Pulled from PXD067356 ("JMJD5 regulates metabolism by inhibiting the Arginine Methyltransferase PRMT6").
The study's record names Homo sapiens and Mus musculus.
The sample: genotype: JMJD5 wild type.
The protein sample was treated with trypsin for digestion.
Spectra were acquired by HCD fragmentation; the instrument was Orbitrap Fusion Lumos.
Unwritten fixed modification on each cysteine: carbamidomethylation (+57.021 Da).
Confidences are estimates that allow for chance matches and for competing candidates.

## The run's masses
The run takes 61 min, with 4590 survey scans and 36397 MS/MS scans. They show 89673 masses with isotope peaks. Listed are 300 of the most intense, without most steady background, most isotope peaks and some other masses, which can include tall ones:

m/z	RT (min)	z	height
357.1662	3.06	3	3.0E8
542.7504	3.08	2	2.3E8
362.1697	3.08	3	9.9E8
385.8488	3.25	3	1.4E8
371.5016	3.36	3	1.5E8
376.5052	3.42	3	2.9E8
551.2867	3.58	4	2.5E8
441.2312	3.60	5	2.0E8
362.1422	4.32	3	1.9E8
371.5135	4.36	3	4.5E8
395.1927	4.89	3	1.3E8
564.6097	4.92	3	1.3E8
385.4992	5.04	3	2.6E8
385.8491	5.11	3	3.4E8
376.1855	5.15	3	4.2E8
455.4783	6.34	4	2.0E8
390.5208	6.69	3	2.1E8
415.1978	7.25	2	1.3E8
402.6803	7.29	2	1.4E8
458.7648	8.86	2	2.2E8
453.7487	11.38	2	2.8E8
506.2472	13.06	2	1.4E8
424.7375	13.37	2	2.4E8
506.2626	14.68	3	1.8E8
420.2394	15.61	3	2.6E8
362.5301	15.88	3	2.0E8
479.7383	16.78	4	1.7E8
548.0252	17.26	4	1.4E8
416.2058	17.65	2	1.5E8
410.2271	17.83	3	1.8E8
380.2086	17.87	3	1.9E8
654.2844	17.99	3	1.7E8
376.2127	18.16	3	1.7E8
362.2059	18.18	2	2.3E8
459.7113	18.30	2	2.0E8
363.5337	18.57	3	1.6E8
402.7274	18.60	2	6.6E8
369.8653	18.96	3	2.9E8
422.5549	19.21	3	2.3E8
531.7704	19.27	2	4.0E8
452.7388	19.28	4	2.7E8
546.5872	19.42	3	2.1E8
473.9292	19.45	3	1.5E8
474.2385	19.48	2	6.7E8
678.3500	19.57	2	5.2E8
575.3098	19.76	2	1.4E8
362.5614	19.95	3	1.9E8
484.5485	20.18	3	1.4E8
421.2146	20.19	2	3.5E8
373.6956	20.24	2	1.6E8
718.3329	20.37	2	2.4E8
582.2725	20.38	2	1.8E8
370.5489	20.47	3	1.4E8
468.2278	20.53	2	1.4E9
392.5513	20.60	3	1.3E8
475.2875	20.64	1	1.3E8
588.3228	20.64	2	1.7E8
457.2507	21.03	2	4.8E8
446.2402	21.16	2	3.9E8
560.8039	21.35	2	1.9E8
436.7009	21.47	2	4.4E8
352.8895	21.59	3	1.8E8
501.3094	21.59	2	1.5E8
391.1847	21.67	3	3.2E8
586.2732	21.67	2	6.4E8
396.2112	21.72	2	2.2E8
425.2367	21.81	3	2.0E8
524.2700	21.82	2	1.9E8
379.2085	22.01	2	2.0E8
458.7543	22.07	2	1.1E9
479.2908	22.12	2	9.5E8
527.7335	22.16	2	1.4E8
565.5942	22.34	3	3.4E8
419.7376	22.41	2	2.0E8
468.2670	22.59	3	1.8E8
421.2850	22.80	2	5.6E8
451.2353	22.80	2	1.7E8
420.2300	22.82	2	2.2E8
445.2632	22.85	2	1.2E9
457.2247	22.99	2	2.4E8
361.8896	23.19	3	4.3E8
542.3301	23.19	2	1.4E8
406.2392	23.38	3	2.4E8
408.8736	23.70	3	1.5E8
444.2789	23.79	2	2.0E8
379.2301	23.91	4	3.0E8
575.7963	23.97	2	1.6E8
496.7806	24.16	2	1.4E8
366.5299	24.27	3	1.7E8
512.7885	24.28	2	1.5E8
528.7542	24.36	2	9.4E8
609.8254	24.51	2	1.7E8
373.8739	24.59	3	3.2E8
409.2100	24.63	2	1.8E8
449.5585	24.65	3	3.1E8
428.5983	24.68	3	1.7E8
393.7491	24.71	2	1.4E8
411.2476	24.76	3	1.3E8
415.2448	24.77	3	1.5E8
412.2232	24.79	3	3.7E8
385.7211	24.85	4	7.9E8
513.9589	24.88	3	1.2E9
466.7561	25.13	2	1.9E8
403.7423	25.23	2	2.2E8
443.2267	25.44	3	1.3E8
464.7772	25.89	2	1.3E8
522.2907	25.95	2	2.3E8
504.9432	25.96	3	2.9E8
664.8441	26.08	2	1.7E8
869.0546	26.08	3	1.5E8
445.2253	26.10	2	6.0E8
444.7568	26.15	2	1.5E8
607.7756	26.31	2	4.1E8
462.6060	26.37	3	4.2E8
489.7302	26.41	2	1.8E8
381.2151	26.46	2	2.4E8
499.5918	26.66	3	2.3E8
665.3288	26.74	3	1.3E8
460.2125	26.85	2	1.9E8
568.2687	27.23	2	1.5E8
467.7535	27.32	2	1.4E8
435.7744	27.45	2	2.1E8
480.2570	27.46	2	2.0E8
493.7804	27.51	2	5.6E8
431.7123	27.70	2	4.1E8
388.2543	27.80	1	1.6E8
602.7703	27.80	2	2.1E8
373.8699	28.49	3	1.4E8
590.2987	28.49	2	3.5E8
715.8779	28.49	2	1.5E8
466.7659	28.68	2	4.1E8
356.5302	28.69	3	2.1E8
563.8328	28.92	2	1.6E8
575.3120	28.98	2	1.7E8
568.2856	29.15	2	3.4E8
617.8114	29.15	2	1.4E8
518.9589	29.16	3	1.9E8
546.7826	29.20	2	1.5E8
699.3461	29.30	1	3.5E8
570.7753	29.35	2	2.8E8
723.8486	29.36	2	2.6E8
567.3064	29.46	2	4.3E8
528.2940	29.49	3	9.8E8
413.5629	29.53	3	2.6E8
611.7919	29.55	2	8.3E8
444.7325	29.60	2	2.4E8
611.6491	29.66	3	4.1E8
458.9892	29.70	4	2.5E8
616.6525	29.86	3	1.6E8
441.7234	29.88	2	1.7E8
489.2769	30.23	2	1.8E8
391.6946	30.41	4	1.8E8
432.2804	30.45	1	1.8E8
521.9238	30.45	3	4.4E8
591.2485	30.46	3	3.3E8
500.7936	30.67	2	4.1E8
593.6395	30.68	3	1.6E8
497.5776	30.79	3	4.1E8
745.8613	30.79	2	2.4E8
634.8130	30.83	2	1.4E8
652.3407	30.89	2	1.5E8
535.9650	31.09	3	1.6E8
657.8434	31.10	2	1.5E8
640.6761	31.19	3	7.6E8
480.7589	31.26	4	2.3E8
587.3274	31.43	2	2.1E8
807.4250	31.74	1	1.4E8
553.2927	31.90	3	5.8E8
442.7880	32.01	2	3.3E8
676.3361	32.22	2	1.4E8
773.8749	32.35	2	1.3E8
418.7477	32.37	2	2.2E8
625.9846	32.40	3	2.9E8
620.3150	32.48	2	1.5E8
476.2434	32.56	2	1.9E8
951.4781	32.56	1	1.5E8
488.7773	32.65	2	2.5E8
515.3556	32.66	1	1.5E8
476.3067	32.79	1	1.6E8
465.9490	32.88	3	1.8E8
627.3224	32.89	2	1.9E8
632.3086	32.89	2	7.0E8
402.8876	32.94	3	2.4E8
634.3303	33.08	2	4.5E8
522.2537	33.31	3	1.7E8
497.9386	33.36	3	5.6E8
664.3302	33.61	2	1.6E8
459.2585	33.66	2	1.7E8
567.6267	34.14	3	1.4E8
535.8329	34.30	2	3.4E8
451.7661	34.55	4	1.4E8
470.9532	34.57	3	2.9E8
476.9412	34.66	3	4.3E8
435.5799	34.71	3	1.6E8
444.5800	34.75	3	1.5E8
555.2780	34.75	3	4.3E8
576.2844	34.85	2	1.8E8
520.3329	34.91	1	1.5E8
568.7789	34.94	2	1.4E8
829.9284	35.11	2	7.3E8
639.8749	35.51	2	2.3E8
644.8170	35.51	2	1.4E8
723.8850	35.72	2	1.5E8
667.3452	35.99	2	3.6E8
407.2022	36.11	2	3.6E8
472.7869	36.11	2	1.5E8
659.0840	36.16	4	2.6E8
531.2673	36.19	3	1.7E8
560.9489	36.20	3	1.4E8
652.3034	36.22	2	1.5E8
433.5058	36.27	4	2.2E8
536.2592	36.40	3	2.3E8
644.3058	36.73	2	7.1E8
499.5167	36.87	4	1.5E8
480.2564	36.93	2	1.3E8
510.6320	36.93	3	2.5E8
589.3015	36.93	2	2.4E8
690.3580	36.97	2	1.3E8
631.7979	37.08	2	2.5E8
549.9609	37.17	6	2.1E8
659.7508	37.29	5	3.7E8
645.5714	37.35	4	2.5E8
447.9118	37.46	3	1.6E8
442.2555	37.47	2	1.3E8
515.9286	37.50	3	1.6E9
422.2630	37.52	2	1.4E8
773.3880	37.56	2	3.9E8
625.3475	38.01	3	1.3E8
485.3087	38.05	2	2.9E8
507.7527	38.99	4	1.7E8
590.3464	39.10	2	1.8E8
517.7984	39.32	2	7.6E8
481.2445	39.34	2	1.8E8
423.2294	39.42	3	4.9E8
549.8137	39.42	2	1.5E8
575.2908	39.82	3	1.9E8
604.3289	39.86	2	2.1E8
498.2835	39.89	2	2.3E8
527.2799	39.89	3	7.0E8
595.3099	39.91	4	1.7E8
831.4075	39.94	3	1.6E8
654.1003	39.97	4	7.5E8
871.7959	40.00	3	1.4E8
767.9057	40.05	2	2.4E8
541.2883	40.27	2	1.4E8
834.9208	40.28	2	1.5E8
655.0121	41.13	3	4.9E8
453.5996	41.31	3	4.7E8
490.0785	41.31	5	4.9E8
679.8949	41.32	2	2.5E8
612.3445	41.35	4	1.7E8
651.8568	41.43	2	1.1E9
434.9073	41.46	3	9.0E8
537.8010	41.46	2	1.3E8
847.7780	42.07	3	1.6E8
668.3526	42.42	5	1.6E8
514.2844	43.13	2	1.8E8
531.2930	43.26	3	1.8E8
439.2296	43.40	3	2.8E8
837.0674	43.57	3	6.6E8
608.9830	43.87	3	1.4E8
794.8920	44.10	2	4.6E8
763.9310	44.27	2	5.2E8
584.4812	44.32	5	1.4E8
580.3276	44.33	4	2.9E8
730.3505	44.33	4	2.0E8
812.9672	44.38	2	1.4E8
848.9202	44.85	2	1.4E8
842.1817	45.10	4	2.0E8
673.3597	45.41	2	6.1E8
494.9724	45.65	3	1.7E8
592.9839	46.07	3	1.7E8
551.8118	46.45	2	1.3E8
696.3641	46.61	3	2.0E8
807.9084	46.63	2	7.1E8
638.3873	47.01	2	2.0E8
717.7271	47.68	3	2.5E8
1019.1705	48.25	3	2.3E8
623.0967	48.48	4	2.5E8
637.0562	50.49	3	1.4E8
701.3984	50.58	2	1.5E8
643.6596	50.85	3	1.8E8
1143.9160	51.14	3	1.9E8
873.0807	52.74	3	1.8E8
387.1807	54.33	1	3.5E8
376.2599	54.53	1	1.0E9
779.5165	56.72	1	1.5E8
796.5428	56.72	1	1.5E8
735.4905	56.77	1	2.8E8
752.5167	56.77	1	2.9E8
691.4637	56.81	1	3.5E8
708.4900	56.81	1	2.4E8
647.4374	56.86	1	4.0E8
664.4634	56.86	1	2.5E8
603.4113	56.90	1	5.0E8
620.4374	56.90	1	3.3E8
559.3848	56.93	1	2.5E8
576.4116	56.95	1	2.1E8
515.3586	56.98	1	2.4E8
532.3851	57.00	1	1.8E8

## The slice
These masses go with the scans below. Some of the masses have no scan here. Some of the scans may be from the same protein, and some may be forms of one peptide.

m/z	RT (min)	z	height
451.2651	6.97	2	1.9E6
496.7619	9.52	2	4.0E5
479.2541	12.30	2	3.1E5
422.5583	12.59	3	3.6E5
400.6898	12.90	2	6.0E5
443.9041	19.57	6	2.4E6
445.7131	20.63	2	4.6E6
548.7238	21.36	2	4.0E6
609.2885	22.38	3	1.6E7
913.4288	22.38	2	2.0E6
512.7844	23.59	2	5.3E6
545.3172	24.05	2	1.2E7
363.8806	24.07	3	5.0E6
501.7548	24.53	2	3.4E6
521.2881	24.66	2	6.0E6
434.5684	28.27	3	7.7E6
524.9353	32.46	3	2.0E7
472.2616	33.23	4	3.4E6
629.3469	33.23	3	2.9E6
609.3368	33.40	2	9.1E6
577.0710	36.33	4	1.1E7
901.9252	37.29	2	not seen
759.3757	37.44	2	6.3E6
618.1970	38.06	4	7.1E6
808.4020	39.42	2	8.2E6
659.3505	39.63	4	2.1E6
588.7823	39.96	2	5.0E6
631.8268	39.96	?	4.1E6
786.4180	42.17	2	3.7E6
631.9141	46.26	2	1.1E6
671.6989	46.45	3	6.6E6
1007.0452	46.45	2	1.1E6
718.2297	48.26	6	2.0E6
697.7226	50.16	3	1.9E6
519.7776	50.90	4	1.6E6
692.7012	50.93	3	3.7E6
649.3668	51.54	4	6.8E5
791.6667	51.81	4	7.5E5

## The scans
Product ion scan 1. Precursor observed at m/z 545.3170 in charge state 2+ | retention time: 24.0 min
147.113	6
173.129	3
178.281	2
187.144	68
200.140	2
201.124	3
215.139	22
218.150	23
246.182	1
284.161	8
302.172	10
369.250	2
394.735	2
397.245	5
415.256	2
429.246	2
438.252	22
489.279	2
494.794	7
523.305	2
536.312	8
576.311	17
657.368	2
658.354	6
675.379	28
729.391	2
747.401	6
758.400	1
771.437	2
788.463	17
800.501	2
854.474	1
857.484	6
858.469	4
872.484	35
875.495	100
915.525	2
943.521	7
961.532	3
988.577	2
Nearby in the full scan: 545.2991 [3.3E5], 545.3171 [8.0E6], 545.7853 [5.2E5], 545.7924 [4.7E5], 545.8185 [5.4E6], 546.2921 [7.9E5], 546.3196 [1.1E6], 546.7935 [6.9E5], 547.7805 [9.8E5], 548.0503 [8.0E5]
Marked peaks: {"147.11": "y1", "218.15": "y2", "489.28": "y4", "576.31": "y5", "675.38": "y6", "788.46": "y7", "394.74": "y7++", "875.50": "y8", "438.25": "y8++", "988.58": "y9", "494.79": "y9++", "215.14": "b2", "302.17": "b3", "415.26": "b4", "872.48": "b8", "943.52": "b9", "200.14": "y2-H2O", "201.12": "y2-NH3", "657.37": "y6-H2O", "658.35": "y6-NH3", "771.44": "y7-NH3", "857.48": "y8-H2O", "858.47": "y8-NH3", "429.25": "y8-H2O++", "284.16": "b3-H2O", "397.25": "b4-H2O", "854.47": "b8-H2O", "187.14": "a2", "915.53": "a9", "536.31": "prec-H2O++"}
Potential peptides:
1) TLSLVSRDAK (prob. 99%)
Source protein: Cleavage and polyadenylation specificity factor subunit 1 (CPSF1, Q10570)

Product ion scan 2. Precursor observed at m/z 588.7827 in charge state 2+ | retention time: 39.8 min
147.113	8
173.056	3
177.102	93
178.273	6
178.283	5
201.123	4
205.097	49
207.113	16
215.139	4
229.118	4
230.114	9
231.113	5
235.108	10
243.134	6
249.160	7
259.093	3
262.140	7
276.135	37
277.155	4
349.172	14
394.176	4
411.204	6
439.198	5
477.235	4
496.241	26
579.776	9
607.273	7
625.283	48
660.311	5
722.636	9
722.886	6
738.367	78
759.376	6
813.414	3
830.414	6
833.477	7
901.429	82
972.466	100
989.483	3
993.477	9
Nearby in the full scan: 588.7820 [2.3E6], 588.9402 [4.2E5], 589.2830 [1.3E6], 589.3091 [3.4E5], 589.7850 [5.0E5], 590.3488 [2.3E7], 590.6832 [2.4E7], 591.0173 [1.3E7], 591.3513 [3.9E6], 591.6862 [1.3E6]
Marked peaks: {"147.11": "y1", "262.14": "y2", "349.17": "y3", "496.24": "y4", "625.28": "y5", "738.37": "y6", "901.43": "y7", "972.47": "y8", "205.10": "b2", "276.14": "b3", "439.20": "b4", "607.27": "y5-H2O", "177.10": "a2", "411.20": "a4", "579.78": "prec-H2O++", "207.11": "internal-AY-CO", "215.14": "internal-IE-CO", "235.11": "internal-AY", "243.13": "internal-IE", "249.16": "internal-YI-CO", "277.16": "internal-YI", "477.24": "internal-AYIE"}
Potential peptides:
1) GFAYIEFSDK (prob. 99%)
Source protein: Polyadenylate-binding protein 2 (PABPN1, Q86U42) (or a close relative)

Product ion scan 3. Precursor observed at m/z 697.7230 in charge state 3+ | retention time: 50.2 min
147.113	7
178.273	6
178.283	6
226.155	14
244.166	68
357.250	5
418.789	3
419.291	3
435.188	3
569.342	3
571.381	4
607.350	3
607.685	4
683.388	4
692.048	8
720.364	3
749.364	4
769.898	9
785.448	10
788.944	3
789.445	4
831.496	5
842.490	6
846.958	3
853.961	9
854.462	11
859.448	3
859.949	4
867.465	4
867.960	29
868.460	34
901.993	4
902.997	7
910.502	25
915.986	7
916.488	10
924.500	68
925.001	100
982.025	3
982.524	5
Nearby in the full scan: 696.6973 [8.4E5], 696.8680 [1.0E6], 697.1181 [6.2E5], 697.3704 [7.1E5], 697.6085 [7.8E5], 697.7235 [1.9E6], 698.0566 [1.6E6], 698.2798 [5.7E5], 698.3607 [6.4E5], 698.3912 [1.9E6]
Marked peaks: {"147.11": "y1", "244.17": "y2", "357.25": "y3", "607.35": "y15+++", "720.36": "b11++", "769.90": "b12++", "867.96": "b14++", "924.50": "b15++", "226.16": "y2-H2O", "859.45": "b14-NH3++", "915.99": "b15-NH3++", "692.05": "prec-NH3+++", "607.69": "y15+++ 13C", "859.95": "b14-NH3++ 13C", "868.46": "b14++ 13C", "916.49": "b15-NH3++ 13C", "925.00": "b15++ 13C"}
Potential peptides:
1) [+43.0058]-LDDMINRPRWVVPVLPK (prob. 30%)
2) other (prob. 70%)
Source protein: Ubiquitin carboxyl-terminal hydrolase 9X (USP9X, Q93008) (or a close relative), if the peptide is right

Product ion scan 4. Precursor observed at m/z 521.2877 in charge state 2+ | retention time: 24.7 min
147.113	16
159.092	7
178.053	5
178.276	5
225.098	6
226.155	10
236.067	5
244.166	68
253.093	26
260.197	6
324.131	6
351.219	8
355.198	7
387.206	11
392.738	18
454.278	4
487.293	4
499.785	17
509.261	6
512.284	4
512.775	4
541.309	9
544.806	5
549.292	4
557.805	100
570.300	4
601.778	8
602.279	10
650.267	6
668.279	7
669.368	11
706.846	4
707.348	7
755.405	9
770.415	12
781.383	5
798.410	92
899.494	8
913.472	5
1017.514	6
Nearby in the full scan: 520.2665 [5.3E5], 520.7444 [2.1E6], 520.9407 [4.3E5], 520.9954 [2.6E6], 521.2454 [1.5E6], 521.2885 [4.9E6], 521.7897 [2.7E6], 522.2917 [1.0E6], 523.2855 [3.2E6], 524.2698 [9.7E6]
Marked peaks: {"147.11": "y1", "244.17": "y2", "392.74": "y7++", "899.49": "y8", "570.30": "b5", "669.37": "b6", "798.41": "b7", "226.16": "y2-H2O", "355.20": "y3-H2O", "781.38": "b7-NH3", "770.42": "a7", "512.28": "prec-H2O++", "512.78": "prec-NH3++"}
Potential peptides:
1) [+43.0058]-VDGRVVEPK (prob. 90%)
Source protein: Heterogeneous nuclear ribonucleoprotein A3 (HNRNPA3, P51991) (or a close relative)

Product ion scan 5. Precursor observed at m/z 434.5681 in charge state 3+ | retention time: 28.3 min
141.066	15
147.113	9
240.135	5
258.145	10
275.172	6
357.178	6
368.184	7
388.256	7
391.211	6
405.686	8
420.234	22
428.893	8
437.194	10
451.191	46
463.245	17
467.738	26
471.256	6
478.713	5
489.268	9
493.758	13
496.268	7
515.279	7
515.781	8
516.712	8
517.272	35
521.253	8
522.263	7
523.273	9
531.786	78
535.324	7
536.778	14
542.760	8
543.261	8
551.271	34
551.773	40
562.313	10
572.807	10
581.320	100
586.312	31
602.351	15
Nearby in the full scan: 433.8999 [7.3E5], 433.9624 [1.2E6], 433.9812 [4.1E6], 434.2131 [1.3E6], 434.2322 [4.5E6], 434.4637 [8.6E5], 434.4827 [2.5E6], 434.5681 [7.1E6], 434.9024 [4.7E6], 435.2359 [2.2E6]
Marked peaks: {"147.11": "y1", "463.25": "y3", "562.31": "y4", "496.27": "y7++", "531.79": "y8++", "581.32": "y9++", "141.07": "b1", "240.14": "b2", "420.23": "b7++", "523.27": "y8-NH3++", "572.81": "y9-NH3++", "428.89": "prec-NH3+++"}
Potential peptides:
1) [+43.0058]-PVARSWVCRK (prob. 65%)
2) other (prob. 35%)
Source protein: Small ribosomal subunit protein uS4 (RPS9, P46781), if the peptide is right

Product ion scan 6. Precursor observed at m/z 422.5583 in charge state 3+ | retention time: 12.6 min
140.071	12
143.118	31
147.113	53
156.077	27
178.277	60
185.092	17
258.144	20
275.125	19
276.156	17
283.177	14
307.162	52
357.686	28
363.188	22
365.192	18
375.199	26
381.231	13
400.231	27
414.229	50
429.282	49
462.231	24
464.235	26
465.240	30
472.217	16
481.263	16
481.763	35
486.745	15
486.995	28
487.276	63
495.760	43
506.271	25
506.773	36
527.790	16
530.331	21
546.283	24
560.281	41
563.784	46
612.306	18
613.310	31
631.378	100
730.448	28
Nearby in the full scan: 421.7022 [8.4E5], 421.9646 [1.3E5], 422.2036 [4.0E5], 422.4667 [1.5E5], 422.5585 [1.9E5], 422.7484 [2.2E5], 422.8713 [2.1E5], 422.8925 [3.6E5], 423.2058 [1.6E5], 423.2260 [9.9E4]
Marked peaks: {"147.11": "y1", "276.16": "y2", "307.16": "b5++", "357.69": "b6++", "414.23": "b7++", "495.76": "b8++", "560.28": "b9++", "258.14": "y2-H2O", "546.28": "y9-H2O++", "481.26": "b4-NH3"}
Potential peptides:
1) RRNADTLYEK (prob. 99%)
Source protein: Ankyrin repeat domain-containing protein 26 (ANKRD26, Q9UPS8)

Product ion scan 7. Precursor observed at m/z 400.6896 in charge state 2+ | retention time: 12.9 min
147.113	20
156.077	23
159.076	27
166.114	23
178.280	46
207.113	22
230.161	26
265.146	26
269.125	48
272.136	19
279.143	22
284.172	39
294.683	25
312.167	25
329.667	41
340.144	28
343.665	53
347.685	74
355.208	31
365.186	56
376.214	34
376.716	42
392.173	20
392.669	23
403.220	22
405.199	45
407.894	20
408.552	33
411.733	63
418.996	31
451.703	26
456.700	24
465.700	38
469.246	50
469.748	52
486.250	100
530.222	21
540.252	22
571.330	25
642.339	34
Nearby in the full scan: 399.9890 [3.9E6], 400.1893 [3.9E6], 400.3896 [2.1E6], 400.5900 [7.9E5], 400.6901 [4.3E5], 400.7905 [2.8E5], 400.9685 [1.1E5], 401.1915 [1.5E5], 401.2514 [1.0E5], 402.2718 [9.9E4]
Marked peaks: {"147.11": "y1", "284.17": "y2", "355.21": "y3", "486.25": "y4", "642.34": "y6", "392.17": "prec-NH3++"}
Potential peptides:
1) [+43.0058]-DGVMAHK (prob. 80%)
2) other (prob. 20%)
Source protein: Ubiquitin carboxyl-terminal hydrolase 9X (USP9X, Q93008) (or a close relative), if the peptide is right

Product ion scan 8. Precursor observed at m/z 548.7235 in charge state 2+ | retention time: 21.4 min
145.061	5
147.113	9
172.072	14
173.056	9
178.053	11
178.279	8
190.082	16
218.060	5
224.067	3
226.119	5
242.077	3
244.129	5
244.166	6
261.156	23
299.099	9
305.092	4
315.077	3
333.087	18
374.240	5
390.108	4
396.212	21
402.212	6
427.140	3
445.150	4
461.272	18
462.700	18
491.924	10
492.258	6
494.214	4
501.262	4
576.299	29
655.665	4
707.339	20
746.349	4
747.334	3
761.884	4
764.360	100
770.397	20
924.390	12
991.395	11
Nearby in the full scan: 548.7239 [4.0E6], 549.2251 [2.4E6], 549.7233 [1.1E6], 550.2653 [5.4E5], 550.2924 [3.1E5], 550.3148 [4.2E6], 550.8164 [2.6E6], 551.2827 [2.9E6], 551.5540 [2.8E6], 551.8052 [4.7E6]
Marked peaks: {"147.11": "y1", "261.16": "y2", "374.24": "y3", "461.27": "y4", "576.30": "y5", "707.34": "y6", "764.36": "y7", "924.39": "y8", "462.70": "y8++", "173.06": "b2", "333.09": "b3", "390.11": "b4", "244.13": "y2-NH3", "746.35": "y7-H2O", "747.33": "y7-NH3", "315.08": "b3-H2O", "145.06": "a2", "305.09": "a3", "218.06": "internal-GC"}
Potential peptides:
1) DGCGMDSLNK (prob. 99%)
Source protein: F-box/LRR-repeat protein 4 (FBXL4, Q9UKA2)

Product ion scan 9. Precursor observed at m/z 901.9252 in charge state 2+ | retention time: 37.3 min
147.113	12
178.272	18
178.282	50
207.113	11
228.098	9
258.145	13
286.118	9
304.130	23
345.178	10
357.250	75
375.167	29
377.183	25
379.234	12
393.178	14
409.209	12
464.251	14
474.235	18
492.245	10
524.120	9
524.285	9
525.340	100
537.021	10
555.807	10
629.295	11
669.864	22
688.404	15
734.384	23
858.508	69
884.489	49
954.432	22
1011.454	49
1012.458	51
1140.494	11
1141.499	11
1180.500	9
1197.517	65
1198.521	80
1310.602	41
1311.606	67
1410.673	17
Marked peaks: {"147.11": "y1", "409.21": "y3", "629.30": "y5", "954.43": "y8", "1011.45": "y9", "1140.49": "y10", "1197.52": "y11", "1310.60": "y12", "393.18": "b4", "492.25": "b5", "1180.50": "y11-NH3", "304.13": "b3-H2O", "375.17": "b4-H2O", "474.24": "b5-H2O", "207.11": "a2", "464.25": "a5", "258.15": "internal-SAV", "345.18": "internal-SSAV", "1012.46": "y9 13C", "1141.50": "y10 13C", "1198.52": "y11 13C", "1311.61": "y12 13C"}
Potential peptides:
1) FSSAVLGEGPNNGYFDK via the M+1 peak (prob. 99%)
Source protein: F-box/LRR-repeat protein 4 (FBXL4, Q9UKA2)

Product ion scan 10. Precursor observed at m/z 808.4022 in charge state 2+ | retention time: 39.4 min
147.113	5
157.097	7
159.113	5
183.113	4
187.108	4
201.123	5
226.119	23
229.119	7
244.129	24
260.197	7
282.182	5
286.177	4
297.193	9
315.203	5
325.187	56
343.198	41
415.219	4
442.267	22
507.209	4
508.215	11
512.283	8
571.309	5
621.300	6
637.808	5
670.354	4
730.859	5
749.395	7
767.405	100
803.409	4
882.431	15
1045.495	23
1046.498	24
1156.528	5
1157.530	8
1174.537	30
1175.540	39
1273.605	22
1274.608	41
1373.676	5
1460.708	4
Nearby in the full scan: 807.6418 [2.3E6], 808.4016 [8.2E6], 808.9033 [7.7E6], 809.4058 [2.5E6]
Marked peaks: {"147.11": "y1", "260.20": "y2", "512.28": "y4", "670.35": "y6", "767.41": "y7", "882.43": "y8", "1045.50": "y9", "1174.54": "y10", "1273.61": "y11", "157.10": "b1", "244.13": "b2", "343.20": "b3", "442.27": "b4", "571.31": "b5", "621.30": "b11++", "749.40": "y7-H2O", "1156.53": "y10-H2O", "226.12": "b2-H2O", "325.19": "b3-H2O", "315.20": "a3", "159.11": "internal-SV-CO", "187.11": "internal-SV", "201.12": "internal-VE-CO", "229.12": "internal-VE", "286.18": "internal-SVV", "415.22": "internal-SVVE", "507.21": "internal-VEYD", "508.22": "internal-PGTHD", "1046.50": "y9 13C", "1175.54": "y10 13C"}
Potential peptides:
1) [+43.0058]-LSVVEYDPGTHDLK (prob. 90%)
Source protein: Cleavage and polyadenylation specificity factor subunit 1 (CPSF1, Q10570)

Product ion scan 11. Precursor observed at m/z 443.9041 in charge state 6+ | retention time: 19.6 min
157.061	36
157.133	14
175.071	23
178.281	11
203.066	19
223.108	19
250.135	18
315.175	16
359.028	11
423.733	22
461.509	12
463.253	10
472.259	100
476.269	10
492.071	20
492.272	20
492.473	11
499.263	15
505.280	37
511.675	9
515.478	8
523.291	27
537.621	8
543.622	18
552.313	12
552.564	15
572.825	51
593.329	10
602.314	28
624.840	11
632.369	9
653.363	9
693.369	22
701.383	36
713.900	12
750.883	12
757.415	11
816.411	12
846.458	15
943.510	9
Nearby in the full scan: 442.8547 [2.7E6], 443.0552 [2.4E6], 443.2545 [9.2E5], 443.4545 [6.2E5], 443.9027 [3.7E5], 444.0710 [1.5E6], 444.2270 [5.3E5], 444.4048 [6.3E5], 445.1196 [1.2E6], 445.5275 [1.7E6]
Marked peaks: {"499.26": "y4", "250.14": "y4++", "846.46": "y7", "423.73": "y7++", "943.51": "y8", "472.26": "y8++", "315.18": "y8+++", "203.07": "b2", "463.25": "y8-H2O++", "175.07": "a2"}
Potential peptides:
1) SDSYGGRHHRLALHKPPLHHQSK (prob. 60%)
2) other (prob. 40%)
Source protein: Cleavage and polyadenylation specificity factor subunit 1 (CPSF1, Q10570), if the peptide is right

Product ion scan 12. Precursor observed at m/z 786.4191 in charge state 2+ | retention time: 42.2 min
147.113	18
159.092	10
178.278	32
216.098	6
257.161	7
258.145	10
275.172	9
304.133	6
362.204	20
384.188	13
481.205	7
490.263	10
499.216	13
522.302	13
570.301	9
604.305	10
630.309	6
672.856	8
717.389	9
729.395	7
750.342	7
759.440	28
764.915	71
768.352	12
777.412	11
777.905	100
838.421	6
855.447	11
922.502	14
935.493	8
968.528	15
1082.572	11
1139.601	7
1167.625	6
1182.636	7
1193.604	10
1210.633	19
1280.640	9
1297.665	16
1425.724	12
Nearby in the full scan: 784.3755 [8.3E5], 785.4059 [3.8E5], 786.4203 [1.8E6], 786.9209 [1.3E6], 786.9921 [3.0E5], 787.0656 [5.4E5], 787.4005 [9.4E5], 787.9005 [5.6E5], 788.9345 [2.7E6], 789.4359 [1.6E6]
Marked peaks: {"147.11": "y1", "275.17": "y2", "362.20": "y3", "490.26": "y5", "604.31": "y6", "717.39": "y7", "522.30": "y10++", "672.86": "y12++", "729.40": "y13++", "855.45": "b7", "968.53": "b8", "1082.57": "b9", "1139.60": "b10", "570.30": "b10++", "1210.63": "b11", "1297.67": "b12", "1425.72": "b13", "257.16": "y2-H2O", "258.15": "y2-NH3", "838.42": "b7-NH3", "1193.60": "b11-NH3", "1280.64": "b12-NH3", "1182.64": "a11", "777.41": "prec-H2O++", "777.91": "prec-NH3++", "216.10": "internal-SQ", "159.09": "imm(W)"}
Potential peptides:
1) [+43.0058]-ALWDRGLLNGASQK (prob. 85%)
2) other (prob. 15%)
Source protein: Splicing factor 3B subunit 3 (SF3B3, Q15393)

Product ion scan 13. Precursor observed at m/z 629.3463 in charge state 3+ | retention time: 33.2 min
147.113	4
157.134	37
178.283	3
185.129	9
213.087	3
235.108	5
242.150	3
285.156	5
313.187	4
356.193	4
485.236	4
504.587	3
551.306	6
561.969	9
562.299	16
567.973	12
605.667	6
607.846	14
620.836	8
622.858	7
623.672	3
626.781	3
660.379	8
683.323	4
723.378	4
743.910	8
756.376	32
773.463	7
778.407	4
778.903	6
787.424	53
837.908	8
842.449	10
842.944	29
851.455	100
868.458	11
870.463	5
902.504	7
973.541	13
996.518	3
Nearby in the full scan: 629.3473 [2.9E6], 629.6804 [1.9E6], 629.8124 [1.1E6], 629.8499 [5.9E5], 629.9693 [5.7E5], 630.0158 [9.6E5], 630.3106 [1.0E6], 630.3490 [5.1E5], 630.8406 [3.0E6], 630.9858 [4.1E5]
Marked peaks: {"147.11": "y1", "622.86": "y10++", "743.91": "y12++", "787.42": "y13++", "851.46": "y14++", "567.97": "y14+++", "605.67": "y15+++", "185.13": "b2", "313.19": "b3", "870.46": "b15++", "842.45": "y14-H2O++", "842.94": "y14-NH3++", "157.13": "a2", "623.67": "prec-NH3+++", "213.09": "internal-PD", "242.15": "internal-IQ"}
Potential peptides:
1) AIQSNQPDRALRFLEK (prob. 90%)
Source protein: DnaJ homolog subfamily B member 12 (DNAJB12, Q9NXW2)

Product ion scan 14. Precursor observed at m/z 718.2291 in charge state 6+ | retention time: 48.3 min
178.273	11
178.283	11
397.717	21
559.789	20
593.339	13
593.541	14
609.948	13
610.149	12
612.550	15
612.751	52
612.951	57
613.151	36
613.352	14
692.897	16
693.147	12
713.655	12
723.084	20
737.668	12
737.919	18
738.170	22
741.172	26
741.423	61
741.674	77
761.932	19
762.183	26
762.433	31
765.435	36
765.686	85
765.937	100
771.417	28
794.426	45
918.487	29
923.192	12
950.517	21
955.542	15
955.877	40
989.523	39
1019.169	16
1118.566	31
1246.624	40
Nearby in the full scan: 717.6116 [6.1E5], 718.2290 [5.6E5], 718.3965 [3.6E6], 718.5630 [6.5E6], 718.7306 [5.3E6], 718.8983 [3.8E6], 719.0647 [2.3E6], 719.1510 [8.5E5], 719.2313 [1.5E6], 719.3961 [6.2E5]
Marked peaks: {"794.43": "y6", "397.72": "y6++", "950.52": "y8", "923.19": "y25+++", "955.54": "y26+++", "771.42": "b6", "918.49": "b7", "989.52": "b8", "1118.57": "b9", "559.79": "b9++", "1246.62": "b10", "955.88": "y26+++ 13C"}
Potential peptides:
1) RLLLCDFAEQPPPPPLWIR[+14.0157]PPGVAHAGQLLGVPEQHRK (prob. 60%)
2) other (prob. 40%)
Source protein: Uncharacterized protein C9orf40 (C9orf40, Q8IXQ3), if the peptide is right

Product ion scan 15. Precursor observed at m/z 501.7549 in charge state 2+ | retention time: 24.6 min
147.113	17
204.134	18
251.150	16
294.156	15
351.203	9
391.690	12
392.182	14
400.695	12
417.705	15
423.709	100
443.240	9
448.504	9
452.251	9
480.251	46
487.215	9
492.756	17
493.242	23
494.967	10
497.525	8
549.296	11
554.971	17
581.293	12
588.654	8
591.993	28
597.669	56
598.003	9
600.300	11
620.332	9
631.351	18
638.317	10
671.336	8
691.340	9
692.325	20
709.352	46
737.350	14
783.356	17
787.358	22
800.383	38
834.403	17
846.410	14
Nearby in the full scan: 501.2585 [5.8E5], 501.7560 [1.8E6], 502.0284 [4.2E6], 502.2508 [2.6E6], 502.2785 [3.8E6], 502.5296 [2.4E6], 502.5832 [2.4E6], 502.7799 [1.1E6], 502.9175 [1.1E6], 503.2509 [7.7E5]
Marked peaks: {"147.11": "y1", "204.13": "y2", "351.20": "y3", "452.25": "y4", "581.29": "y5", "709.35": "y6", "846.41": "y7", "423.71": "y7++", "294.16": "b2", "691.34": "y6-H2O", "692.33": "y6-NH3", "493.24": "prec-NH3++"}
Potential peptides:
1) [+43.0058]-IHQETFGK (prob. 85%)
2) other (prob. 15%)
Source protein: Splicing factor 3B subunit 3 (SF3B3, Q15393)

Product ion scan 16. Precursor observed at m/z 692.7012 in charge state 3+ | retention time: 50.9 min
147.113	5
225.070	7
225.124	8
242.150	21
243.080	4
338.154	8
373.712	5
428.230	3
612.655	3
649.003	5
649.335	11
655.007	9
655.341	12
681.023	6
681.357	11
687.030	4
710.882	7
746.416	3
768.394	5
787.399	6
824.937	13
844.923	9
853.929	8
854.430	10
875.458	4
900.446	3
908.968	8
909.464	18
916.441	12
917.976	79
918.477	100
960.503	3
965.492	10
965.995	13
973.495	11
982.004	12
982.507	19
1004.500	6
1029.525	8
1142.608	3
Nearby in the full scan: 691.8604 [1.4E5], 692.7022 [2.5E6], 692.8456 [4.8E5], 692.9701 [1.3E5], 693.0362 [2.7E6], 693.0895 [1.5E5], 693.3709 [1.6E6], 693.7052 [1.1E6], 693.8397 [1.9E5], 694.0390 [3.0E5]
Marked peaks: {"147.11": "y1", "746.42": "y6", "373.71": "y6++", "875.46": "y7", "1004.50": "y8", "710.88": "y11++", "768.39": "y12++", "824.94": "y13++", "917.98": "y14++", "982.00": "y15++", "655.01": "y15+++", "242.15": "b2", "428.23": "b3", "965.49": "b15++", "908.97": "y14-H2O++", "909.46": "y14-NH3++", "973.50": "y15-NH3++", "225.12": "b2-NH3", "687.03": "prec-NH3+++", "655.34": "y15+++ 13C", "918.48": "y14++ 13C", "966.00": "b15++ 13C", "982.51": "y15++ 13C"}
Potential peptides:
1) IQWIDRFIEELRTNDK (prob. 99%)
Source protein: Ubiquitin carboxyl-terminal hydrolase 9X (USP9X, Q93008)

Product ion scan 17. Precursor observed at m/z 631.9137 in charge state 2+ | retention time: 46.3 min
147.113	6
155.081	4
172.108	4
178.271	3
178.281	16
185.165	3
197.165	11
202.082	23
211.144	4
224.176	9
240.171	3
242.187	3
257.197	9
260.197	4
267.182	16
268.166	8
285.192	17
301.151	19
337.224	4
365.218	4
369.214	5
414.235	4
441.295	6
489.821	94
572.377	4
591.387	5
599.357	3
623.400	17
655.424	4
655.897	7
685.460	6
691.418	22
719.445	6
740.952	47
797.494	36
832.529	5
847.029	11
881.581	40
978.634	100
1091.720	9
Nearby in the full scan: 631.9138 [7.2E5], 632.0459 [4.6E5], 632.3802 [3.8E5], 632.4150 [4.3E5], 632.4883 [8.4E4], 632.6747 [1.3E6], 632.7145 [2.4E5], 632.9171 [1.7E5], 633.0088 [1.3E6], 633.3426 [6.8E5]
Marked peaks: {"147.11": "y1", "260.20": "y2", "572.38": "y5", "685.46": "y6", "881.58": "y8", "441.30": "y8++", "978.63": "y9", "489.82": "y9++", "1091.72": "y10", "172.11": "b1", "285.19": "b2", "242.19": "y2-H2O", "267.18": "b2-H2O", "268.17": "b2-NH3", "365.22": "b3-NH3", "337.22": "b6-H2O++", "257.20": "a2", "623.40": "prec-NH3++", "211.14": "internal-LP", "591.39": "internal-PPVLAI"}
Potential peptides:
1) [+43.0058]-KLPPVLAIQLK (prob. 90%)
Source protein: Ubiquitin carboxyl-terminal hydrolase 9X (USP9X, Q93008)

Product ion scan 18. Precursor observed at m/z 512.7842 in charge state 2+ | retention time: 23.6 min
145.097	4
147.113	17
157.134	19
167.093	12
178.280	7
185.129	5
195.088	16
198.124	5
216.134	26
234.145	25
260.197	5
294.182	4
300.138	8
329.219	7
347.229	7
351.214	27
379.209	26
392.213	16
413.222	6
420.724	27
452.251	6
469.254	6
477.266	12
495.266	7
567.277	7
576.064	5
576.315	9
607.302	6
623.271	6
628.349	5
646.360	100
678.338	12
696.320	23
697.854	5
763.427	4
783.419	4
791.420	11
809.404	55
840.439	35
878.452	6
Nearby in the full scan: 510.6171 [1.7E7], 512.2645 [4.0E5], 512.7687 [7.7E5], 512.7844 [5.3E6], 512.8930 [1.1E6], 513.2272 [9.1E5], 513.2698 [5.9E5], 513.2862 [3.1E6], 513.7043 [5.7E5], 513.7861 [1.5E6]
Marked peaks: {"147.11": "y1", "234.15": "y2", "347.23": "y3", "646.36": "y6", "783.42": "y7", "392.21": "y7++", "840.44": "y8", "420.72": "y8++", "477.27": "y9++", "185.13": "b2", "379.21": "b4", "678.34": "b7", "791.42": "b8", "878.45": "b9", "216.13": "y2-H2O", "329.22": "y3-H2O", "628.35": "y6-H2O", "157.13": "a2", "351.21": "a4", "763.43": "a8", "167.09": "internal-GH-CO", "195.09": "internal-GH", "300.14": "internal-PAM", "413.22": "internal-PAML"}
Potential peptides:
1) ALGHPAMLSK (prob. 99%)
Source protein: Ubiquitin carboxyl-terminal hydrolase 9X (USP9X, Q93008)

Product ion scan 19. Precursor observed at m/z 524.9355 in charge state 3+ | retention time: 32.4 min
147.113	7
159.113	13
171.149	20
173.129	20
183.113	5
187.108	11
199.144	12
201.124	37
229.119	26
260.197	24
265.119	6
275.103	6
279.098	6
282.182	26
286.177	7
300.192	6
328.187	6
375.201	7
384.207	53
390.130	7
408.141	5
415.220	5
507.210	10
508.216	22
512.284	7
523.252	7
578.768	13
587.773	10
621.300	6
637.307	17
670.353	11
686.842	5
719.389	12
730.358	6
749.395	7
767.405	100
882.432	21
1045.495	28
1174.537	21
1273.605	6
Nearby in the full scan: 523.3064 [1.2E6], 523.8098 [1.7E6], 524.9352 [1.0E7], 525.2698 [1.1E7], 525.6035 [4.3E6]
Relative to scan 10, this peptide measures about 43.01 Da lighter. Recurring here: scan 10's y2, y4, y6, y7, y8, y9, y10 and y11. Moved by the same mass: that scan's b2 to 201.12, b3 to 300.19.
Marked peaks: {"147.11": "y1", "260.20": "y2", "512.28": "y4", "670.35": "y6", "767.41": "y7", "384.21": "y7++", "882.43": "y8", "1045.50": "y9", "523.25": "y9++", "1174.54": "y10", "587.77": "y10++", "1273.61": "y11", "637.31": "y11++", "686.84": "y12++", "730.36": "y13++", "201.12": "b2", "300.19": "b3", "749.40": "y7-H2O", "375.20": "y7-H2O++", "578.77": "y10-H2O++", "183.11": "b2-H2O", "282.18": "b3-H2O", "173.13": "a2", "159.11": "internal-SV-CO", "171.15": "internal-VV-CO", "187.11": "internal-SV", "199.14": "internal-VV", "229.12": "internal-VE", "279.10": "internal-YD", "286.18": "internal-SVV", "328.19": "internal-VVE", "390.13": "internal-EYD-H2O", "408.14": "internal-EYD", "415.22": "internal-SVVE", "507.21": "internal-VEYD", "508.22": "internal-PGTHD", "621.30": "internal-PGTHDL"}
Potential peptides:
1) LSVVEYDPGTHDLK (prob. 99%)
Source protein: Cleavage and polyadenylation specificity factor subunit 1 (CPSF1, Q10570)

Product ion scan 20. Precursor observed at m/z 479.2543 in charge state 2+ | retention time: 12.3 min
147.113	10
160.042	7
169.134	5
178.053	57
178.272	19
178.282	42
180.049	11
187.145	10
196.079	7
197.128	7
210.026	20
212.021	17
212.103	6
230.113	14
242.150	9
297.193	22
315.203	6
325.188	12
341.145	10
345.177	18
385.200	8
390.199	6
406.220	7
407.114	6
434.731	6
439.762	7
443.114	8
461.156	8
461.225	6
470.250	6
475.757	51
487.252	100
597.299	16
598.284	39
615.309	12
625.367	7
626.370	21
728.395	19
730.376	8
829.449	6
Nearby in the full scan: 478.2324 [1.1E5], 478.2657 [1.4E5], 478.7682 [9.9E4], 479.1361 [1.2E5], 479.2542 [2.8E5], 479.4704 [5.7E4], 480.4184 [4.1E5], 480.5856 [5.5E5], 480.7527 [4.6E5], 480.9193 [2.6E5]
Marked peaks: {"147.11": "y1", "390.20": "y3", "487.25": "y4", "615.31": "y5", "728.40": "y6", "829.45": "y7", "230.11": "b3", "597.30": "y5-H2O", "598.28": "y5-NH3", "406.22": "y7-H2O++", "434.73": "y8-H2O++", "212.10": "b3-H2O", "325.19": "b4-H2O", "470.25": "prec-H2O++", "341.15": "internal-PNE"}
Potential peptides:
1) AGTLQPNEK (prob. 99%)
Source protein: Cyclin-dependent kinase-like 5 (CDKL5, O76039)

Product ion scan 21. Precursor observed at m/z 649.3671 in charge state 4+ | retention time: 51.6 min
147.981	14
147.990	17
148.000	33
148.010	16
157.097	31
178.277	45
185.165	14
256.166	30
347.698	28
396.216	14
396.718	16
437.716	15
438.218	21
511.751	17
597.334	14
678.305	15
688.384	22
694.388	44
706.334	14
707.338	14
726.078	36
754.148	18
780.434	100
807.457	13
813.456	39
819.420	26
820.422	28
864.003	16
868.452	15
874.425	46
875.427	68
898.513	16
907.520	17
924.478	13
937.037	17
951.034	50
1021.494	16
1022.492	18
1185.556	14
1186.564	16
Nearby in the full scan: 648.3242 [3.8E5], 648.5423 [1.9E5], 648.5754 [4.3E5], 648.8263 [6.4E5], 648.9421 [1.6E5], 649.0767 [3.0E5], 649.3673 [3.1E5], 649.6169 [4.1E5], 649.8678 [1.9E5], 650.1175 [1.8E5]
Marked peaks: {"597.33": "y5", "694.39": "y6", "347.70": "y6++", "868.45": "y8", "688.38": "y19+++", "726.08": "y20+++", "780.43": "y21+++", "813.46": "y22+++", "157.10": "b1", "256.17": "b2", "807.46": "b14++", "864.00": "b15++", "907.52": "b16++", "951.03": "b17++", "898.51": "b7-NH3"}
Potential peptides:
1) [+43.0058]-LVYILNRDAAARLTISSPLEAHK (prob. 40%)
2) other (prob. 60%)
Source protein: Splicing factor 3B subunit 3 (SF3B3, Q15393), if the peptide is right

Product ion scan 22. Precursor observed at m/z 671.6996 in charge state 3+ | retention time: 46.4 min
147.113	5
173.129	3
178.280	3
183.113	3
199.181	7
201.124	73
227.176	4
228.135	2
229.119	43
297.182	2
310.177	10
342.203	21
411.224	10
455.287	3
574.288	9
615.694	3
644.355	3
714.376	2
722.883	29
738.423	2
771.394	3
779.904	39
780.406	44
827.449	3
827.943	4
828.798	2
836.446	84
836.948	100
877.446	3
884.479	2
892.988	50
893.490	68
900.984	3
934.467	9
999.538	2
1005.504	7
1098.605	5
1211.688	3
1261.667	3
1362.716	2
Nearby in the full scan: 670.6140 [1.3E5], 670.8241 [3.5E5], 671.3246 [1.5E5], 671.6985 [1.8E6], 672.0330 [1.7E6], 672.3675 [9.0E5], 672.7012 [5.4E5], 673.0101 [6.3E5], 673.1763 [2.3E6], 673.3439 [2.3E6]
Marked peaks: {"147.11": "y1", "310.18": "y2", "411.22": "y3", "574.29": "y4", "877.45": "y7", "934.47": "y8", "1005.50": "y9", "722.88": "y13++", "779.90": "y14++", "836.45": "y15++", "892.99": "y16++", "229.12": "b2", "342.20": "b3", "455.29": "b4", "714.38": "y13-NH3++", "771.39": "y14-NH3++", "827.45": "y15-H2O++", "884.48": "y16-NH3++", "201.12": "a2", "199.18": "internal-LI-CO", "227.18": "internal-LI", "228.14": "internal-LN", "780.41": "y14++ 13C", "827.94": "y15-H2O++ 13C", "836.95": "y15++ 13C", "893.49": "y16++ 13C"}
Potential peptides:
1) DLILNPRSVAGGFVYTYK (prob. 99%)
Source protein: Splicing factor 3B subunit 3 (SF3B3, Q15393)

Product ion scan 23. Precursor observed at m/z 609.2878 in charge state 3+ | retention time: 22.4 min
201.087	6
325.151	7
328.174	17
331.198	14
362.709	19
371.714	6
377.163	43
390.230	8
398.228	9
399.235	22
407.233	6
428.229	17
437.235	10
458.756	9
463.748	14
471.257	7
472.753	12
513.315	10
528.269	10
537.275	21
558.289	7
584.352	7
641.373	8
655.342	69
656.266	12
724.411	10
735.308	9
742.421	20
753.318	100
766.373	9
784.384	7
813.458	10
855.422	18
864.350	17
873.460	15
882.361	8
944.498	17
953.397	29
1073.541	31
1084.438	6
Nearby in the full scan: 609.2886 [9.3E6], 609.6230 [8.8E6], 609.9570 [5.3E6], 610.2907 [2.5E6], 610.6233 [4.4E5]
Marked peaks: {"331.20": "y3", "656.27": "y6", "753.32": "y7", "377.16": "y7++", "882.36": "y8", "953.40": "y9", "1084.44": "y10", "513.32": "b4", "584.35": "b5", "641.37": "b6", "742.42": "b7", "371.71": "b7++", "873.46": "b8", "437.24": "b8++", "944.50": "b9", "472.75": "b9++", "1073.54": "b10", "537.28": "b10++", "471.26": "y5-H3PO4", "558.29": "y6-H3PO4", "655.34": "y7-H3PO4", "735.31": "y7-H2O", "328.17": "y7-H3PO4++", "784.38": "y8-H3PO4", "864.35": "y8-H2O", "855.42": "y9-H3PO4", "724.41": "b7-H2O", "362.71": "b7-H2O++", "428.23": "b8-H2O++", "463.75": "b9-H2O++", "528.27": "b10-H2O++", "201.09": "internal-AE"}
Potential peptides:
1) RKIDAGTMAEPSAS[+79.9663]PSK (prob. 95%)
Source protein: Uncharacterized protein C9orf40 (C9orf40, Q8IXQ3)

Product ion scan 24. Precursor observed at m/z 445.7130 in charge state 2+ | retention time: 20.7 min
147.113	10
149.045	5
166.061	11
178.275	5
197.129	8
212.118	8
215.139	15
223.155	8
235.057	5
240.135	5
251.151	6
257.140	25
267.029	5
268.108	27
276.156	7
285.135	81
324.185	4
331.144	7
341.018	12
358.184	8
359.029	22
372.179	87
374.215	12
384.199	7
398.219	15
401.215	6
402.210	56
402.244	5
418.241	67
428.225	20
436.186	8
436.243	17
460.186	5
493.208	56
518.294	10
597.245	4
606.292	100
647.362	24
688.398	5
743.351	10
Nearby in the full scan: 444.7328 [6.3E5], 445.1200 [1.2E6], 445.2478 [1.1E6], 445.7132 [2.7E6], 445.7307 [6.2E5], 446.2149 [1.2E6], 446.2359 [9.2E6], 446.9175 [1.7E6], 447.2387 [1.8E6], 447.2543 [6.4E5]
Marked peaks: {"147.11": "y1", "276.16": "y2", "436.19": "y3", "493.21": "y4", "606.29": "y5", "743.35": "y6", "372.18": "y6++", "285.14": "b2", "398.22": "b3", "257.14": "a2", "223.16": "internal-HI-CO", "251.15": "internal-HI", "331.14": "internal-IGC", "460.19": "internal-IGCE"}
Potential peptides:
1) FHIGCEK (prob. 99%)
Source protein: Ubiquitin carboxyl-terminal hydrolase 9X (USP9X, Q93008)

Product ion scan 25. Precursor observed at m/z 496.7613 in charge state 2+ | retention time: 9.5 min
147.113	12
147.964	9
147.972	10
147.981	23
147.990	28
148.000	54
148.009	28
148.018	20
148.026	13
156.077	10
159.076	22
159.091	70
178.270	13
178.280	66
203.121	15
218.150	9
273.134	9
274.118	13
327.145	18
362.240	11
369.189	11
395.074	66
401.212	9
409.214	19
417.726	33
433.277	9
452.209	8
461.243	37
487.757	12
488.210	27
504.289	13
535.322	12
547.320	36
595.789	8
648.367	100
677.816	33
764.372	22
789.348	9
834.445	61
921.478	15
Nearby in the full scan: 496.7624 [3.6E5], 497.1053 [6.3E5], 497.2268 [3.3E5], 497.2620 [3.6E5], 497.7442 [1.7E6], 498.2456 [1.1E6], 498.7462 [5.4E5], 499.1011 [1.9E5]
Marked peaks: {"147.11": "y1", "362.24": "y3", "433.28": "y4", "547.32": "y5", "648.37": "y6", "834.45": "y7", "417.73": "y7++", "921.48": "y8", "461.24": "y8++", "159.08": "b2", "409.21": "y7-NH3++", "327.15": "b3-H2O", "487.76": "prec-H2O++", "274.12": "internal-SW", "401.21": "internal-NASK", "159.09": "imm(W)"}
Potential peptides:
1) ASWTNASKK (prob. 99%)
Source protein: Ubiquitin carboxyl-terminal hydrolase 9X (USP9X, Q93008) (or a close relative)

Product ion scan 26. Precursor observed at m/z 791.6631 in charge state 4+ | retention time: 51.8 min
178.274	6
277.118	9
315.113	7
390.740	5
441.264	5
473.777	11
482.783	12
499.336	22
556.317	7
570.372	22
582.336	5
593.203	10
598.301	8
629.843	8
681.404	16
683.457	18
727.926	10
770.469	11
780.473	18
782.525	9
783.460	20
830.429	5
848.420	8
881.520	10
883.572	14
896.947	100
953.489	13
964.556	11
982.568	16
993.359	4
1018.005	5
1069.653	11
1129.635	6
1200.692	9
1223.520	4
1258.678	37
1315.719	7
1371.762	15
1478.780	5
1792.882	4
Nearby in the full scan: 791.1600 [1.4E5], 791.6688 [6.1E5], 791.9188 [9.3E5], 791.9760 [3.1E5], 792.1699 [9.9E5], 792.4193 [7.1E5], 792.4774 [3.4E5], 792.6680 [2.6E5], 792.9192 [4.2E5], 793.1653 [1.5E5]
Marked peaks: {"499.34": "y4", "570.37": "y5", "683.46": "y6", "782.53": "y7", "883.57": "y8", "1069.65": "y9", "1200.69": "y10", "1315.72": "y11", "1478.78": "y12", "848.42": "y14++", "1792.88": "y15", "896.95": "y15++", "598.30": "y15+++", "953.49": "y16++", "1018.01": "y17++", "582.34": "b5", "681.40": "b6", "780.47": "b7", "390.74": "b7++", "881.52": "b8", "441.26": "b8++", "982.57": "b9", "1129.64": "b10", "1258.68": "b11", "629.84": "b11++", "1371.76": "b12", "964.56": "b9-H2O", "482.78": "b9-H2O++", "556.32": "b10-H2O++", "277.12": "internal-FE", "315.11": "internal-PGC", "593.20": "internal-PGCYD"}
Potential peptides:
1) SIRPQVVTTFELPGCYDMWTVIAPVRK (prob. 99%)
Source protein: Cleavage and polyadenylation specificity factor subunit 1 (CPSF1, Q10570)

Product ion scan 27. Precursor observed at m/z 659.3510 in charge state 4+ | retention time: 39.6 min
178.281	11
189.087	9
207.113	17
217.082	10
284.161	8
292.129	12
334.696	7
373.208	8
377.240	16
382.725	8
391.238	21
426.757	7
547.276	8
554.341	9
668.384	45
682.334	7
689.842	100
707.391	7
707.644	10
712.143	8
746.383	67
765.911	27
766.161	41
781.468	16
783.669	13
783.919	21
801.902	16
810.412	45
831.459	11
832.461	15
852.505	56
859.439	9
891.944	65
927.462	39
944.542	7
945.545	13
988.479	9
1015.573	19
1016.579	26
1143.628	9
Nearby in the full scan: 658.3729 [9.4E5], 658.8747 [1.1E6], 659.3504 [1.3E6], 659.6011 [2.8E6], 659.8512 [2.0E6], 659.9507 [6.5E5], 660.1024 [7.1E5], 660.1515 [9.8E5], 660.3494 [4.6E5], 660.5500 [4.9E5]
Marked peaks: {"547.28": "y9++", "689.84": "y12++", "746.38": "y13++", "810.41": "y14++", "891.94": "y15++", "927.46": "y16++", "554.34": "b5", "668.38": "b6", "334.70": "b6++", "781.47": "b7", "391.24": "b7++", "852.51": "b8", "426.76": "b8++", "1015.57": "b9", "1143.63": "b10", "801.90": "y14-NH3++", "382.73": "b7-NH3++", "189.09": "internal-ES-CO", "217.08": "internal-ES", "292.13": "internal-YQ"}
Potential peptides:
1) VRGLQNLAYQLGLDESREMTRGK (prob. 90%)
Source protein: Protein lin-52 homolog (LIN52, Q52LA3)

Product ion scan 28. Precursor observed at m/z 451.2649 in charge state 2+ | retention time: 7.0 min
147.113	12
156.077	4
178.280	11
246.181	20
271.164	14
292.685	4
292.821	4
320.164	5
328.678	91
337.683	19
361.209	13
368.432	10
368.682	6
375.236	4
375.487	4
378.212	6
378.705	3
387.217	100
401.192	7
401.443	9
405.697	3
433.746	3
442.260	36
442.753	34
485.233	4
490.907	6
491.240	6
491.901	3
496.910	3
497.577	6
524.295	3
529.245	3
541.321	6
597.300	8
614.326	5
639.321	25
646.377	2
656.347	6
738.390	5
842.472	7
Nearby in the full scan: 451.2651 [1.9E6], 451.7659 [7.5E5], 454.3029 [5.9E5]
Marked peaks: {"147.11": "y1", "246.18": "y2", "361.21": "y3", "541.32": "b4", "271.16": "b4++", "656.35": "b5", "328.68": "b5++", "378.21": "b6++", "614.33": "y5-H2O", "524.30": "b4-NH3", "639.32": "b5-NH3", "320.16": "b5-NH3++", "738.39": "b6-NH3", "442.26": "prec-H2O++", "442.75": "prec-NH3++"}
Potential peptides:
1) RIRDDVK (prob. 85%)
2) other (prob. 15%)
Source protein: Ubiquitin carboxyl-terminal hydrolase 9X (USP9X, Q93008)

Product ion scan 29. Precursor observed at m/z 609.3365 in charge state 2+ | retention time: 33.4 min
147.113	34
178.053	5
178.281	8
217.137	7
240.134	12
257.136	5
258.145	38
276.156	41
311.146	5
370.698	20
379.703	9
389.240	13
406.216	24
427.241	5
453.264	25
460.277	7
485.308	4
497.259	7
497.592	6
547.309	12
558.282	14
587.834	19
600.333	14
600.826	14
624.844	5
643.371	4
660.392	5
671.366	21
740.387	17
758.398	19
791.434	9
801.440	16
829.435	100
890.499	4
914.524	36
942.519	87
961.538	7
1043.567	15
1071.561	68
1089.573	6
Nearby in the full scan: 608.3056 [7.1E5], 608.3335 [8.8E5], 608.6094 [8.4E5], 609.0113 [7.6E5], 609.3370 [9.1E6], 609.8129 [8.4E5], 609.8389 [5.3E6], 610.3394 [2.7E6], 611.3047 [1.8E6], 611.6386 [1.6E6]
Marked peaks: {"147.11": "y1", "276.16": "y2", "389.24": "y3", "460.28": "y4", "547.31": "y5", "660.39": "y6", "791.43": "y7", "890.50": "y8", "961.54": "y9", "257.14": "b2", "427.24": "b4", "558.28": "b5", "671.37": "b6", "758.40": "b7", "379.70": "b7++", "829.44": "b8", "942.52": "b9", "1071.56": "b10", "258.15": "y2-H2O", "643.37": "y6-NH3", "311.15": "b3-NH3", "740.39": "b7-H2O", "370.70": "b7-H2O++", "406.22": "b8-H2O++", "801.44": "a8", "914.52": "a9", "1043.57": "a10", "600.33": "prec-H2O++", "600.83": "prec-NH3++"}
Potential peptides:
1) [+43.0058]-GRAVMISAIEK (prob. 80%)
2) other (prob. 20%)
Source protein: Splicing factor 3B subunit 3 (SF3B3, Q15393), if the peptide is right

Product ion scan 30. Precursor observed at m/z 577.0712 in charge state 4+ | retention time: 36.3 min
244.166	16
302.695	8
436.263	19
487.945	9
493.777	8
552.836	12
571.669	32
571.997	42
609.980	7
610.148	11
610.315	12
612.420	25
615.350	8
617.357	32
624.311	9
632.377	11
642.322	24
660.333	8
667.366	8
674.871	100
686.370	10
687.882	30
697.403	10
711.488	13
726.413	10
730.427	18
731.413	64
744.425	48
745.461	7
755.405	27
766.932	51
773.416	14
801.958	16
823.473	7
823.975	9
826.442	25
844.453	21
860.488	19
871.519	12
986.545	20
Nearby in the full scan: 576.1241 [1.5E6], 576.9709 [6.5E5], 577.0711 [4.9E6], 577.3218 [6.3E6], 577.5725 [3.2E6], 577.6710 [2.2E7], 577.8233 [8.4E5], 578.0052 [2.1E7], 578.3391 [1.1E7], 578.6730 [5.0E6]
Marked peaks: {"552.84": "y9++", "617.36": "y10++", "674.87": "y11++", "731.41": "y12++", "487.95": "y12+++", "766.93": "y13++", "823.47": "y14++", "660.33": "b6", "773.42": "b7", "844.45": "b8", "642.32": "b6-H2O", "755.41": "b7-H2O", "826.44": "b8-H2O", "823.98": "y14++ 13C"}
Potential peptides:
1) ESVRTSLALDESLFRGRQIK (prob. 90%)
Source protein: Polyadenylate-binding protein 2 (PABPN1, Q86U42) (or a close relative)

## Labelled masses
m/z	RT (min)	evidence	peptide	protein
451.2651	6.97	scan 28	RIRDDVK	USP9X
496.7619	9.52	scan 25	ASWTNASKK	USP9X (or a close relative)
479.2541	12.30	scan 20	AGTLQPNEK	CDKL5
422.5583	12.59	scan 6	RRNADTLYEK	ANKRD26
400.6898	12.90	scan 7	[+43.0058]-DGVMAHK (uncertain)	USP9X (or a close relative), if the peptide is right
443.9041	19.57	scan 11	SDSYGGRHHRLALHKPPLHHQSK (uncertain)	CPSF1, if the peptide is right
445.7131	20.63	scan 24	FHIGCEK	USP9X
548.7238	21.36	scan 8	DGCGMDSLNK	FBXL4
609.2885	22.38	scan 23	RKIDAGTMAEPSAS[+79.9663]PSK	C9orf40
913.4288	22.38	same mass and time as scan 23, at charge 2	RKIDAGTMAEPSAS[+79.9663]PSK	C9orf40
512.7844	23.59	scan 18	ALGHPAMLSK	USP9X
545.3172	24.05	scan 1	TLSLVSRDAK	CPSF1
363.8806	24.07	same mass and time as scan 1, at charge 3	TLSLVSRDAK	CPSF1
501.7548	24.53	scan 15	[+43.0058]-IHQETFGK	SF3B3
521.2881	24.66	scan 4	[+43.0058]-VDGRVVEPK	HNRNPA3 (or a close relative)
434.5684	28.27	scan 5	[+43.0058]-PVARSWVCRK (uncertain)	RPS9, if the peptide is right
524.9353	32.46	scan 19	LSVVEYDPGTHDLK	CPSF1
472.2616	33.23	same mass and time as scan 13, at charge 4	AIQSNQPDRALRFLEK	DNAJB12
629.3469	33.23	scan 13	AIQSNQPDRALRFLEK	DNAJB12
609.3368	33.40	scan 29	[+43.0058]-GRAVMISAIEK (uncertain)	SF3B3, if the peptide is right
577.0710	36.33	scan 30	ESVRTSLALDESLFRGRQIK	PABPN1 (or a close relative)
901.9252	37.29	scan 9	FSSAVLGEGPNNGYFDK via the M+1 peak	FBXL4
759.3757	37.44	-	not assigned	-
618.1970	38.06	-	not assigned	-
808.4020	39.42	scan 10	[+43.0058]-LSVVEYDPGTHDLK	CPSF1
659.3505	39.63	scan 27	VRGLQNLAYQLGLDESREMTRGK	LIN52
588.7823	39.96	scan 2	GFAYIEFSDK	PABPN1 (or a close relative)
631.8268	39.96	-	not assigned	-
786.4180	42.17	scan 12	[+43.0058]-ALWDRGLLNGASQK	SF3B3
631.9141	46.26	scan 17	[+43.0058]-KLPPVLAIQLK	USP9X
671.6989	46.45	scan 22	DLILNPRSVAGGFVYTYK	SF3B3
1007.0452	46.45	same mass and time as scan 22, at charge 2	DLILNPRSVAGGFVYTYK	SF3B3
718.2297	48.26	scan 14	RLLLCDFAEQPPPPPLWIR[+14.0157]PPGVAHAGQLLGVPEQHRK (uncertain)	C9orf40, if the peptide is right
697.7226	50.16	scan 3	[+43.0058]-LDDMINRPRWVVPVLPK (only a guess)	USP9X (or a close relative), if the peptide is right
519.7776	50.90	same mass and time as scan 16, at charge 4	IQWIDRFIEELRTNDK	USP9X
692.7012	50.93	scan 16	IQWIDRFIEELRTNDK	USP9X
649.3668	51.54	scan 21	[+43.0058]-LVYILNRDAAARLTISSPLEAHK (only a guess)	SF3B3, if the peptide is right
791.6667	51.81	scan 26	SIRPQVVTTFELPGCYDMWTVIAPVRK	CPSF1

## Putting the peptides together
- Scans 1, 10, 19 and 26: 3 peptides of Cleavage and polyadenylation specificity factor subunit 1 (CPSF1, Q10570). These scans cover residues 103-116, 518-544 and 1242-1251 of its 1443 residues. Scan 11 may belong here too.
- Scans 2 and 30: 2 peptides of Polyadenylate-binding protein 2 (PABPN1, Q86U42). These scans cover residues 214-243 of its 306 residues. Each could also come from a close relative.
- Scans 8 and 9: 2 peptides of F-box/LRR-repeat protein 4 (FBXL4, Q9UKA2). These scans cover residues 255-264 and 266-282 of its 621 residues.
- Scans 12, 15 and 22: 3 peptides of Splicing factor 3B subunit 3 (SF3B3, Q15393). These scans cover residues 102-109, 912-929 and 1075-1088 of its 1217 residues. Scans 21 and 29 may belong here too.
- Scans 16, 17, 18, 24, 25 and 28: 6 peptides of Ubiquitin carboxyl-terminal hydrolase 9X (USP9X, Q93008). These scans cover residues 474-482, 549-564, 1409-1415, 1447-1453, 1703-1712 and 1788-1798 of its 2554 residues. 1 of the peptides could also come from a close relative. Scans 3 and 7 may belong here too.